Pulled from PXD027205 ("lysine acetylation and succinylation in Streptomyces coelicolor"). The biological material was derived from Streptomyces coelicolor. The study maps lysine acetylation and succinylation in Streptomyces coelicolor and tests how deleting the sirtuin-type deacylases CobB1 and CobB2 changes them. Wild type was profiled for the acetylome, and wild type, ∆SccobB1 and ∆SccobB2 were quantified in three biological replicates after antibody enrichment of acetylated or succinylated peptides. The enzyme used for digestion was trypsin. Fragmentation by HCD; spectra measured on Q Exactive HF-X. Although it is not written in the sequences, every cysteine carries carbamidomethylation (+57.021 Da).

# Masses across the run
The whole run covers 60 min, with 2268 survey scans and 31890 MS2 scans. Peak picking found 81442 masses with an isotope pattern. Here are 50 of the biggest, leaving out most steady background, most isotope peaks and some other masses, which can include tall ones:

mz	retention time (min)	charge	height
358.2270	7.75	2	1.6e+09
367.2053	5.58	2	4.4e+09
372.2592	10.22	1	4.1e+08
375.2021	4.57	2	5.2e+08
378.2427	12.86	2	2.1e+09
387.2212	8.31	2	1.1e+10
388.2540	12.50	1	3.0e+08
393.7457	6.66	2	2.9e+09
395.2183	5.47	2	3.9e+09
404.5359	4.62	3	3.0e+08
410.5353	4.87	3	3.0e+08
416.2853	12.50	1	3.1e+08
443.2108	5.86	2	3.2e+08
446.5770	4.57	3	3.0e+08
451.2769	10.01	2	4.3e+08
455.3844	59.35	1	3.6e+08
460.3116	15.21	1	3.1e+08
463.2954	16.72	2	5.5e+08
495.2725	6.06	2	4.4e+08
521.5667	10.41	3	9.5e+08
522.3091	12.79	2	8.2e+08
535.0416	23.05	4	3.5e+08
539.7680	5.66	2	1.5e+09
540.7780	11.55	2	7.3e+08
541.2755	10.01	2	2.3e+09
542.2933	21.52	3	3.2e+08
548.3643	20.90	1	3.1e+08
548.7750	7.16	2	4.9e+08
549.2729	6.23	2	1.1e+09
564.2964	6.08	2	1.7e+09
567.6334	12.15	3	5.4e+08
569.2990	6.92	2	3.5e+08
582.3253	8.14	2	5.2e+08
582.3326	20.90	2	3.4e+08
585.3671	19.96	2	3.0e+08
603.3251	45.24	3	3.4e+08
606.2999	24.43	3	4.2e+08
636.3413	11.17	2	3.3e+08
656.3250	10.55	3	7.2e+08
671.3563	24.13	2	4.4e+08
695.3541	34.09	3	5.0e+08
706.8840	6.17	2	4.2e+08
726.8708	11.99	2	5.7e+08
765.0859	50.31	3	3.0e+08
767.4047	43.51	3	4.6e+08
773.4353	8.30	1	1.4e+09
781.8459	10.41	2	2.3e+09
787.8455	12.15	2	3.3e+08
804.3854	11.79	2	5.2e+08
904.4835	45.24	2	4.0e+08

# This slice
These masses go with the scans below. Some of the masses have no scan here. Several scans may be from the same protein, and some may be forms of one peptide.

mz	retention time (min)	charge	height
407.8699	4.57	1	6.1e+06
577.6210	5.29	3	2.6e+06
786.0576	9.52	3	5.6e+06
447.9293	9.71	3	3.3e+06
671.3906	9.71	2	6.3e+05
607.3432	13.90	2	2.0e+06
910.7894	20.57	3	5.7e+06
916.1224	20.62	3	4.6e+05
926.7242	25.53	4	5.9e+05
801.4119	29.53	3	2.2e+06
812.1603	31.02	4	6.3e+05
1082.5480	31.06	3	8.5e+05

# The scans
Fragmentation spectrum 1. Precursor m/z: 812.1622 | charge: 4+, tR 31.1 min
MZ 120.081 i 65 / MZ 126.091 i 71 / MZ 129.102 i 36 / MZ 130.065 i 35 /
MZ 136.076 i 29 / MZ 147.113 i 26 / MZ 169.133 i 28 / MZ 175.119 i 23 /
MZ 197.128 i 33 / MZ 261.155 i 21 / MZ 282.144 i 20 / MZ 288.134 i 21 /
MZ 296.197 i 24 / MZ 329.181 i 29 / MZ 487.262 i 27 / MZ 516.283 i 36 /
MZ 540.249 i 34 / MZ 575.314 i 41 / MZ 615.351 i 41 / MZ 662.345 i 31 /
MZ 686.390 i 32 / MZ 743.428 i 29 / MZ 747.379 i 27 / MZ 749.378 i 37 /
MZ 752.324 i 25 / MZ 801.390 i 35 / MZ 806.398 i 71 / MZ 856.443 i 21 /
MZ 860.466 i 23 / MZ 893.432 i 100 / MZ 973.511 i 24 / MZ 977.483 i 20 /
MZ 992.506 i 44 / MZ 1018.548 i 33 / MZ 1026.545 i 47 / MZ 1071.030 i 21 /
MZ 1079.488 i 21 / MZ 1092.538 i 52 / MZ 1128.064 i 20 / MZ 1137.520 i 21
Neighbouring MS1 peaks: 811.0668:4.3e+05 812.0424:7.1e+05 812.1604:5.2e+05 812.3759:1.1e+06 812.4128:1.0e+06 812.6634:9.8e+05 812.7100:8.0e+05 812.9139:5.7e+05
Ion assignments: {"893.432": "y10", "126.091": "imm. K(ac)-NH3", "806.398": "y9", "120.081": "imm. F", "1092.538": "y23 2+", "992.506": "y11", "615.351": "b6", "575.314": "y6", "749.378": "y8", "129.102": "y1-H2O", "516.283": "b5", "197.128": "b2", "686.390": "b7", "662.345": "y7", "329.181": "y3-NH3", "136.076": "imm. Y", "169.133": "a2", "147.113": "y1", "296.197": "b3", "973.511": "b10-H2O", "1071.030": "b22 2+", "1128.064": "y24 2+"}
Assignment: PVVGYVAGFTAPEGK(+42.01)TMGHAGAIVSGSSGTAQAK - 90%
Source protein: Succinate--CoA ligase [ADP-forming] subunit alpha (sucD, Q9KY55)

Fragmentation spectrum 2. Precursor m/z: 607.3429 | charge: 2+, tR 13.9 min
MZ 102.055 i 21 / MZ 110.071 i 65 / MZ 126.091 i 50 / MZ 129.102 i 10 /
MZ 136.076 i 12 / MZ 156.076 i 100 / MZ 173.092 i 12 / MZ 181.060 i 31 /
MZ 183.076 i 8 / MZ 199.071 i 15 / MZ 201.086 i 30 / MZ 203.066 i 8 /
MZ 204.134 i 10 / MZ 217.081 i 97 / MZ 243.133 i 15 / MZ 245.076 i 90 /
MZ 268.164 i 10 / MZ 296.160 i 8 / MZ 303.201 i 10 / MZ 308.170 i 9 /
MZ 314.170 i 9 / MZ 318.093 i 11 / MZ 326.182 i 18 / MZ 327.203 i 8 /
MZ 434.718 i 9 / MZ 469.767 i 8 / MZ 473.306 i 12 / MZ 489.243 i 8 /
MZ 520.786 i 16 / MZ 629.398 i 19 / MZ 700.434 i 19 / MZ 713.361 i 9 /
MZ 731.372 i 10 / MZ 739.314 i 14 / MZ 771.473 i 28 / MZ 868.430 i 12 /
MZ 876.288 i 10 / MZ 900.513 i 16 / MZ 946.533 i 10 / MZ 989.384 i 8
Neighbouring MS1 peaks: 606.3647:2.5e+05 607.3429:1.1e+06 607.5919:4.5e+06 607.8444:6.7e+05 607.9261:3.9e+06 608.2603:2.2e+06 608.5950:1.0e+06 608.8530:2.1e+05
Ion assignments: {"126.091": "imm. K(ac)-NH3", "201.086": "b2", "771.473": "y8", "102.055": "a1", "700.434": "y7", "629.398": "y6", "900.513": "y9", "473.306": "y4", "173.092": "a2", "204.134": "y2", "129.102": "y1-H2O", "303.201": "y3", "314.170": "b3", "327.203": "int GVK(+42.01)", "183.076": "b2-H2O", "296.160": "b3-H2O"}
Assignment: EALEAAGVK(+42.01)VGK - 99%
Source protein: Succinate--CoA ligase [ADP-forming] subunit alpha (sucD, Q9KY55)

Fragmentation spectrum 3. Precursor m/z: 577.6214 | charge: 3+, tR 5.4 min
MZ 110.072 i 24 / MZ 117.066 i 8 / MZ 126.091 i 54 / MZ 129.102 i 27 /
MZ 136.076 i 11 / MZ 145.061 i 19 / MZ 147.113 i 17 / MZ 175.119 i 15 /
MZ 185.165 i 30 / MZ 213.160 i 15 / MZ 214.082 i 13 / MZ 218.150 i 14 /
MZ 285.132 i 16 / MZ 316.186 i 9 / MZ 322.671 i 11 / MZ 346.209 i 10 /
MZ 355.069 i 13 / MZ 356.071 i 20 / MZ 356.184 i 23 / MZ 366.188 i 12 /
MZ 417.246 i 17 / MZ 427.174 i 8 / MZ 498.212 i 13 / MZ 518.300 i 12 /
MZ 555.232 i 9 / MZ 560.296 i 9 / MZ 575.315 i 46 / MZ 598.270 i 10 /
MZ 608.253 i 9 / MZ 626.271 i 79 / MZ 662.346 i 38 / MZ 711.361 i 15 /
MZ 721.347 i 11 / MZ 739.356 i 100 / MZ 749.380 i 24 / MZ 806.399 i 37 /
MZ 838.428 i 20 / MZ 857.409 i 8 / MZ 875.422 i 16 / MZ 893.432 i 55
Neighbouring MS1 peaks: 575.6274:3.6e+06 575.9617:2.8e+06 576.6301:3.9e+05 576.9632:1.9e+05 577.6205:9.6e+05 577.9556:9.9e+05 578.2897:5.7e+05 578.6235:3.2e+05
Relative to scan 1, the neutral mass is about 1514.78 Da lighter. The peaks in common include scan 1's y1, y6, y7, y8, y9 and y10.
Ion assignments: {"739.356": "b8", "626.271": "b7", "893.432": "y10", "575.315": "y6", "662.346": "y7", "806.399": "y9", "185.165": "int IV-CO", "129.102": "y1-H2O", "749.380": "y8", "110.072": "imm. H", "838.428": "b9", "145.061": "int SG", "147.113": "y1", "417.246": "y4", "875.422": "y10-H2O", "213.160": "int IV", "711.361": "a8", "218.150": "y2", "498.212": "b5", "366.188": "y8-H2O 2+", "721.347": "b8-H2O", "322.671": "y7-H2O 2+", "346.209": "y3", "555.232": "b6", "117.066": "int SG-CO", "427.174": "b4"}
Assignment: TMGHAGAIVSGSSGTAQAK - 99%
Source protein: Succinate--CoA ligase [ADP-forming] subunit alpha (sucD, Q9KY55)

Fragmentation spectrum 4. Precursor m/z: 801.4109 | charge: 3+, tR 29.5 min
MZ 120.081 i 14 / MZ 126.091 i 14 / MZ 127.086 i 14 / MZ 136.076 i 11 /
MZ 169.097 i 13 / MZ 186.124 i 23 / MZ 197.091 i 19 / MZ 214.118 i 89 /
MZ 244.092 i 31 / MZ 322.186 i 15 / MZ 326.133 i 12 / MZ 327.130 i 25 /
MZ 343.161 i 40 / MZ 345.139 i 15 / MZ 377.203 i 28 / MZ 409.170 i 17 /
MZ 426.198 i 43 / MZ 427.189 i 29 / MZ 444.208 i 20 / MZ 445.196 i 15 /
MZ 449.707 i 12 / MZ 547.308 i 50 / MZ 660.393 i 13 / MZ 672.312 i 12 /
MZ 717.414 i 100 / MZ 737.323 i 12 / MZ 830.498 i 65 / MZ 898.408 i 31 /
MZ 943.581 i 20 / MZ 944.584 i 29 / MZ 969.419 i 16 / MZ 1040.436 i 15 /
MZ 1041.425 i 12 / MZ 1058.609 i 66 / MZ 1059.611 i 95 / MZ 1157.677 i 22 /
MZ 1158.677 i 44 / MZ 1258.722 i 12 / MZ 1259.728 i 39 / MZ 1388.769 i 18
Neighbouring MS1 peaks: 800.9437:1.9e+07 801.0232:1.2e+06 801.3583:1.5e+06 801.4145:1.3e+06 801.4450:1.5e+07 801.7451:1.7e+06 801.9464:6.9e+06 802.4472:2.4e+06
Ion assignments: {"214.118": "b2", "898.408": "y8", "186.124": "a2", "197.091": "b2-NH3", "120.081": "imm. F", "126.091": "imm. K(ac)-NH3", "672.312": "y6", "449.707": "y8 2+", "136.076": "imm. Y"}
Assignment: NVTKPVVGYVAGFTAPEGK(+42.01)TMGH - 50%
Source protein: Succinate--CoA ligase [ADP-forming] subunit alpha (sucD, Q9KY55), if the peptide is right

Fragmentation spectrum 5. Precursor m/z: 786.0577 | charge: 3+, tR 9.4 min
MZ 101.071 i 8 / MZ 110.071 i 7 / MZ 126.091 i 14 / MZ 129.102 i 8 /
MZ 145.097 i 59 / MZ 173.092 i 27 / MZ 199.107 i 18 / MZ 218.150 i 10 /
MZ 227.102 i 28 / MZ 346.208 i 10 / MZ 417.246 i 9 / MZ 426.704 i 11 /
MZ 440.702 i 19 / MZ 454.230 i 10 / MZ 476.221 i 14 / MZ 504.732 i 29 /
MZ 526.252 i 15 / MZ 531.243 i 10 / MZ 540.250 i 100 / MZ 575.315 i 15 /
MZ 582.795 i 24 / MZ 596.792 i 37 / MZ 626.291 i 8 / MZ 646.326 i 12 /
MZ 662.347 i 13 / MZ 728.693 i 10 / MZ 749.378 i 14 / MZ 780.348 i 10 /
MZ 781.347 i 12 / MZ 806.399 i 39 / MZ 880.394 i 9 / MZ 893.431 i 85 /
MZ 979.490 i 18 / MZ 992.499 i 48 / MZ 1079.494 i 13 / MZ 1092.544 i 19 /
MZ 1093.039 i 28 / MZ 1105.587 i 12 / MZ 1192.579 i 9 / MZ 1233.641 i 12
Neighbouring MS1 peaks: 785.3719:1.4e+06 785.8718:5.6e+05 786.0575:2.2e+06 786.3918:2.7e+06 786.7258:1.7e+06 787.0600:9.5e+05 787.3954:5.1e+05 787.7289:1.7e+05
Compared with scan 1, the neutral mass is about 889.47 Da lighter. Recurring here: that scan's y6, y7, y8, y9, y10, y11 and y23 2+. Shifted by that mass, divided by the ion's charge: that scan's b22 2+ to 626.291 (b13 2+ here).
Ion assignments: {"893.431": "y10", "145.097": "a2", "992.499": "y11", "806.399": "y9", "1093.039": "y23 2+ isotope", "227.102": "int PE", "173.092": "b2", "1092.544": "y23 2+", "979.490": "y21 2+", "199.107": "int PE-CO", "575.315": "y6", "749.378": "y8", "126.091": "imm. K(ac)-NH3", "662.347": "y7", "1233.641": "y14", "1105.587": "y12", "218.150": "y2", "454.230": "int PEGK(+42.01)", "346.208": "y3", "728.693": "y23 3+", "417.246": "y4", "626.291": "b13 2+", "101.071": "imm. Q", "129.102": "y1-H2O", "110.071": "imm. H"}
Assignment: TAPEGK(+42.01)TMGHAGAIVSGSSGTAQAK - 99%
Source protein: Succinate--CoA ligase [ADP-forming] subunit alpha (sucD, Q9KY55)

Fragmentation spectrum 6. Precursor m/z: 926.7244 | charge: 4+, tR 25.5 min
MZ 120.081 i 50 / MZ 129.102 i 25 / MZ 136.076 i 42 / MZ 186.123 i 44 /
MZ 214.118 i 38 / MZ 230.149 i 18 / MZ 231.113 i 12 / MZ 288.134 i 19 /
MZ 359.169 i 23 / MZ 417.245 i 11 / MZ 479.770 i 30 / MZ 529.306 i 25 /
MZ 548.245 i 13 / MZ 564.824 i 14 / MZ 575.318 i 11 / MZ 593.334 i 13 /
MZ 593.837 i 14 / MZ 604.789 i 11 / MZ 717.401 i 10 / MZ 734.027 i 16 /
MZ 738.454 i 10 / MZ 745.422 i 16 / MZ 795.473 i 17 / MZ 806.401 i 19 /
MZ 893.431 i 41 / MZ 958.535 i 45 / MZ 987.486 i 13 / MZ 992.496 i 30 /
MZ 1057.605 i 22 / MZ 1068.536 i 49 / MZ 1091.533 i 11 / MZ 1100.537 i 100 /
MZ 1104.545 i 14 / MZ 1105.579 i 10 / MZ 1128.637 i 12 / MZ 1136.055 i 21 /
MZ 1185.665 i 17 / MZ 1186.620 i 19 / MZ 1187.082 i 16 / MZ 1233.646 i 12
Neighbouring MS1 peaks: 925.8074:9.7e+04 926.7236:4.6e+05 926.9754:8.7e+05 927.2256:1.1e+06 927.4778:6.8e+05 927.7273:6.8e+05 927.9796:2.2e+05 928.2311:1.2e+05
Against scan 1, the neutral mass is about 458.25 Da heavier. Shared peaks include scan 1's y6, y9, y10 and y11.
Ion assignments: {"1100.537": "y23 2+", "120.081": "imm. F", "1068.536": "y23-CH4SO 2+", "958.535": "b9", "186.123": "a2", "136.076": "imm. Y", "893.431": "y10", "214.118": "b2", "992.496": "y11", "479.770": "b9 2+", "129.102": "y1-H2O", "529.306": "b10 2+", "1057.605": "b10", "1136.055": "y24 2+", "806.401": "y9", "230.149": "int TK", "795.473": "b8", "1185.665": "b12", "734.027": "y23 3+", "564.824": "b11 2+", "593.837": "b12 2+ isotope", "987.486": "y21 2+", "593.334": "b12 2+", "1233.646": "y14", "1128.637": "b11", "417.245": "y4", "1091.533": "y23-H2O 2+", "575.318": "y6", "738.454": "b7", "1105.579": "y12", "717.401": "b14 2+"}
Assignment: NVTKPVVGYVAGFTAPEGK(+42.01)TM(+15.99)GHAGAIVSGSSGTAQAK - 90%
Source protein: Succinate--CoA ligase [ADP-forming] subunit alpha (sucD, Q9KY55)

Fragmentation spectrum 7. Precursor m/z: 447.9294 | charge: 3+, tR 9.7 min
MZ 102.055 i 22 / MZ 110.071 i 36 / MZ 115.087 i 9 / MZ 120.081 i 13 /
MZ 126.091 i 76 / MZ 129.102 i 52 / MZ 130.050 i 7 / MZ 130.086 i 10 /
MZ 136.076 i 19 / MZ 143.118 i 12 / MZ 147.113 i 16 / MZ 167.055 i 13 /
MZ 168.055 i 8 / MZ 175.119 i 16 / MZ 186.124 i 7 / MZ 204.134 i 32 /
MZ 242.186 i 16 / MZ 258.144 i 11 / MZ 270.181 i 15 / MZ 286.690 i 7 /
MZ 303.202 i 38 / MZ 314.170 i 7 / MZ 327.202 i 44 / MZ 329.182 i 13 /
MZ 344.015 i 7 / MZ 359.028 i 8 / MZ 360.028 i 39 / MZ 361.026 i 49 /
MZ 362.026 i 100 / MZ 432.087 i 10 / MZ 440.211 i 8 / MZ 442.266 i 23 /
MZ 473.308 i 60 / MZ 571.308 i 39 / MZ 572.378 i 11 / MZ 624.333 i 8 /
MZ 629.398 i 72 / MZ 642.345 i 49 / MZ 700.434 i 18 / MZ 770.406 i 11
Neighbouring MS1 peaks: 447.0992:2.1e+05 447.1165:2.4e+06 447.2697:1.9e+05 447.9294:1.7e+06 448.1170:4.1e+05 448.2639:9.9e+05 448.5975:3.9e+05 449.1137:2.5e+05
Relative to scan 2, the neutral mass is about 128.10 Da heavier. The peaks in common include that scan's y2, y3, y4, y6 and y7. Shifted by that mass: that scan's b2 to 329.182 (b3 here), b3 to 442.266 (b4 here).
Ion assignments: {"126.091": "imm. K(ac)-NH3", "629.398": "y6", "473.308": "y4", "129.102": "y1-H2O", "642.345": "b6", "327.202": "int GVK(+42.01)", "571.308": "b5", "303.202": "y3", "204.134": "y2", "442.266": "b4", "102.055": "imm. E", "700.434": "y7", "242.186": "int VK(+42.01)-CO", "147.113": "y1", "270.181": "int VK(+42.01)", "329.182": "b3", "143.118": "imm. K(ac)", "770.406": "b8", "258.144": "b2", "572.378": "y5", "130.086": "y1-NH3", "624.333": "b6-H2O", "314.170": "int EAL", "186.124": "y2-H2O", "286.690": "y5 2+"}
Assignment: KEALEAAGVK(+42.01)VGK - 99%
Source protein: Succinate--CoA ligase [ADP-forming] subunit alpha (sucD, Q9KY55)

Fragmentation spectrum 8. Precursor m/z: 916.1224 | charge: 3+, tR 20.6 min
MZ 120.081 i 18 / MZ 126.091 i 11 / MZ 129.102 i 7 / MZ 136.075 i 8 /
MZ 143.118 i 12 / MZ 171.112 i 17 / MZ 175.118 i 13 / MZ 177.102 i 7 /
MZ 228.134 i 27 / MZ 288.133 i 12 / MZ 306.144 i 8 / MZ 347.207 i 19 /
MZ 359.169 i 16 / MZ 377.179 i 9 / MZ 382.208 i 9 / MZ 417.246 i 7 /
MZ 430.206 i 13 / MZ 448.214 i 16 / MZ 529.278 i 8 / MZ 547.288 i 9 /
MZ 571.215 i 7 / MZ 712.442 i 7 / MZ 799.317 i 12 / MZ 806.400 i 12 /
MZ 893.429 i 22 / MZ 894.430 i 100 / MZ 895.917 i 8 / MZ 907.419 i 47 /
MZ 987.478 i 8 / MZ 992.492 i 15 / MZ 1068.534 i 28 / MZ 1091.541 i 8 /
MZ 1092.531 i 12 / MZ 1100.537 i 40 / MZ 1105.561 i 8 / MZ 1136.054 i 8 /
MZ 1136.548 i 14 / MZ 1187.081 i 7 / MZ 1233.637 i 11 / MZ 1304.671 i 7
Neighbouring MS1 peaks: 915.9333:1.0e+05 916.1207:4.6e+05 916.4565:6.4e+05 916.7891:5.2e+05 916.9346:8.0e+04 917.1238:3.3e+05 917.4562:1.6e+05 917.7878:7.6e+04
Relative to scan 6, this peptide measures about 957.52 Da lighter. Shared peaks include scan 6's y4, y9, y10, y11, y14, y21 2+, y23 2+ and y24 2+. Shifted by that mass: scan 6's b11 to 171.112 (b2 here).
Ion assignments: {"1100.537": "y23 2+", "1068.534": "y23-CH4SO 2+", "228.134": "b3", "893.429": "y10", "120.081": "imm. F", "171.112": "b2", "992.492": "y11", "1136.548": "y24 2+ isotope", "806.400": "y9", "143.118": "a2", "288.133": "int GFT-H2O", "126.091": "imm. K(ac)-NH3", "1233.637": "y14", "547.288": "b6", "377.179": "int AGFT", "1091.541": "y23-H2O 2+", "529.278": "b6-H2O", "1136.054": "y24 2+", "987.478": "y21 2+", "306.144": "int GFT", "129.102": "y1-H2O", "1304.671": "y15", "417.246": "y4"}
Assignment: VAGFTAPEGK(+42.01)TM(+15.99)GHAGAIVSGSSGTAQAK - 90%
Source protein: Succinate--CoA ligase [ADP-forming] subunit alpha (sucD, Q9KY55)

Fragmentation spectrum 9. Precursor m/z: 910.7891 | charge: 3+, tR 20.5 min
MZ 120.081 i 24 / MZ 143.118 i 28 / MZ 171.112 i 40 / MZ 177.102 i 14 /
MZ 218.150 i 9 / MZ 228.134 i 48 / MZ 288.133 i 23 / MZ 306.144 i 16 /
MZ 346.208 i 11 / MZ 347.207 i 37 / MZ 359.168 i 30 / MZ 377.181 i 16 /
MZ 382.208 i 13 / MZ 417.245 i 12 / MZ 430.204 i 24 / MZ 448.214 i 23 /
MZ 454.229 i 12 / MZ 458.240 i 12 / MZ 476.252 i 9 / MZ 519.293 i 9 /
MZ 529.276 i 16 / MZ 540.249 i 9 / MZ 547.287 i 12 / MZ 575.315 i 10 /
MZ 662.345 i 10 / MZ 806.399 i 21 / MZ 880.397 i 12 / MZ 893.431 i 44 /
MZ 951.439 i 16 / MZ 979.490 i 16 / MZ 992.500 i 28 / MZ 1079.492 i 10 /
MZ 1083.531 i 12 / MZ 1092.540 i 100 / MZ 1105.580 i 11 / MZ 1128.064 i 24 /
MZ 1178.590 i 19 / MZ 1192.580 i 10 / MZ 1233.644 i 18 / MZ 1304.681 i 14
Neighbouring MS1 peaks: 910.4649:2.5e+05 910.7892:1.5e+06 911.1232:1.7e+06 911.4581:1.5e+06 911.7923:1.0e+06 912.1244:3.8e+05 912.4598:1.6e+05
Relative to scan 8, the neutral mass is about 16.00 Da lighter. The peaks in common include that scan's b3, b6, y4, y9, y10, y11, y14 and y15. Moved by the same mass, divided by the ion's charge: that scan's y21 2+ to 979.490, y23 2+ to 1092.540, y24 2+ to 1128.064.
Ion assignments: {"1092.540": "y23 2+", "228.134": "b3", "893.431": "y10", "171.112": "b2", "992.500": "y11", "143.118": "a2", "120.081": "imm. F", "1128.064": "y24 2+", "288.133": "int GFT-H2O", "806.399": "y9", "1178.590": "y25 2+", "1233.644": "y14", "979.490": "y21 2+", "377.181": "int AGFT", "306.144": "int GFT", "529.276": "b6-H2O", "1304.681": "y15", "547.287": "b6", "458.240": "b5-H2O", "454.229": "int PEGK(+42.01)", "417.245": "y4", "346.208": "y3", "1105.580": "y12", "575.315": "y6", "662.345": "y7", "519.293": "a6", "218.150": "y2", "476.252": "b5"}
Assignment: VAGFTAPEGK(+42.01)TMGHAGAIVSGSSGTAQAK - 99%
Source protein: Succinate--CoA ligase [ADP-forming] subunit alpha (sucD, Q9KY55)

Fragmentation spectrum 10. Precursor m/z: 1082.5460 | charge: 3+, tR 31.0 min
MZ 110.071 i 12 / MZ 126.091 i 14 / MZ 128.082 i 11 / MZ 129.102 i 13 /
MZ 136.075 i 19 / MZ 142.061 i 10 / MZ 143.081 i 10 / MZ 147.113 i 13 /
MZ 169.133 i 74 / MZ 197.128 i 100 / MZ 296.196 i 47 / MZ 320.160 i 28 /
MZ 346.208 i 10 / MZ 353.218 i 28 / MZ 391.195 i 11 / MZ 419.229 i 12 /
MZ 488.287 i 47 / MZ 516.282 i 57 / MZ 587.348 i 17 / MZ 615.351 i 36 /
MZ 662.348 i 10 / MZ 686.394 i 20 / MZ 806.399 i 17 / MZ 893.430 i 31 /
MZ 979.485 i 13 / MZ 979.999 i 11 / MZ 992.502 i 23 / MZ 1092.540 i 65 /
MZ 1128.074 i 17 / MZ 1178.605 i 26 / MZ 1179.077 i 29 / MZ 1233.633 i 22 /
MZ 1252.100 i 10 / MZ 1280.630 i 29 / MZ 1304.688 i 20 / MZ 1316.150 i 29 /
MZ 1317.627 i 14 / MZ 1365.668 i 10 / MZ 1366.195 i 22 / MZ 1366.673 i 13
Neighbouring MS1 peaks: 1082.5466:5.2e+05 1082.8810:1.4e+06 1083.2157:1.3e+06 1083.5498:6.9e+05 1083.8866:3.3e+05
The same neutral mass as scan 1, at another charge and at about the same time. The peaks in common include that scan's b7, y1, y7, y9, y10, y11, y23 2+ and y24 2+.
Ion assignments: {"197.128": "b2", "169.133": "a2", "1092.540": "y23 2+", "516.282": "b5", "296.196": "b3", "488.287": "a5", "615.351": "b6", "893.430": "y10", "1316.150": "y28 2+", "1280.630": "y27 2+", "320.160": "int VGY", "353.218": "b4", "992.502": "y11", "1233.633": "y14", "1304.688": "y15", "686.394": "b7", "136.075": "imm. Y", "806.399": "y9", "1128.074": "y24 2+", "126.091": "imm. K(ac)-NH3", "979.485": "y21 2+", "147.113": "y1", "129.102": "y1-H2O", "110.071": "imm. H", "419.229": "int VVGY", "391.195": "int GYVA", "662.348": "y7", "1252.100": "y26 2+", "1365.668": "y29 2+", "346.208": "y3"}
Assignment: PVVGYVAGFTAPEGK(+42.01)TMGHAGAIVSGSSGTAQAK - 99%
Source protein: Succinate--CoA ligase [ADP-forming] subunit alpha (sucD, Q9KY55)

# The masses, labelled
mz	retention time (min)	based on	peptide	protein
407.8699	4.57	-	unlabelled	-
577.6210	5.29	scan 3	TMGHAGAIVSGSSGTAQAK	sucD
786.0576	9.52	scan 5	TAPEGK(+42.01)TMGHAGAIVSGSSGTAQAK	sucD
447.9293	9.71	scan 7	KEALEAAGVK(+42.01)VGK	sucD
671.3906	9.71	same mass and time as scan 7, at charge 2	KEALEAAGVK(+42.01)VGK	sucD
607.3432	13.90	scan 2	EALEAAGVK(+42.01)VGK	sucD
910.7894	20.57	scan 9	VAGFTAPEGK(+42.01)TMGHAGAIVSGSSGTAQAK	sucD
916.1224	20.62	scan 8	VAGFTAPEGK(+42.01)TM(+15.99)GHAGAIVSGSSGTAQAK	sucD
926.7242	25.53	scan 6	NVTKPVVGYVAGFTAPEGK(+42.01)TM(+15.99)GHAGAIVSGSSGTAQAK	sucD
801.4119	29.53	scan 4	NVTKPVVGYVAGFTAPEGK(+42.01)TMGH (uncertain)	sucD, if the peptide is right
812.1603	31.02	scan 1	PVVGYVAGFTAPEGK(+42.01)TMGHAGAIVSGSSGTAQAK	sucD
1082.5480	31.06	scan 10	PVVGYVAGFTAPEGK(+42.01)TMGHAGAIVSGSSGTAQAK	sucD

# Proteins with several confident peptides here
- Scans 1, 2, 3, 5, 6, 7, 8, 9 and 10: 7 peptides of Succinate--CoA ligase [ADP-forming] subunit alpha (sucD, Q9KY55). These scans cover residues 229-279 of its 294 residues. Scan 4 may belong here too.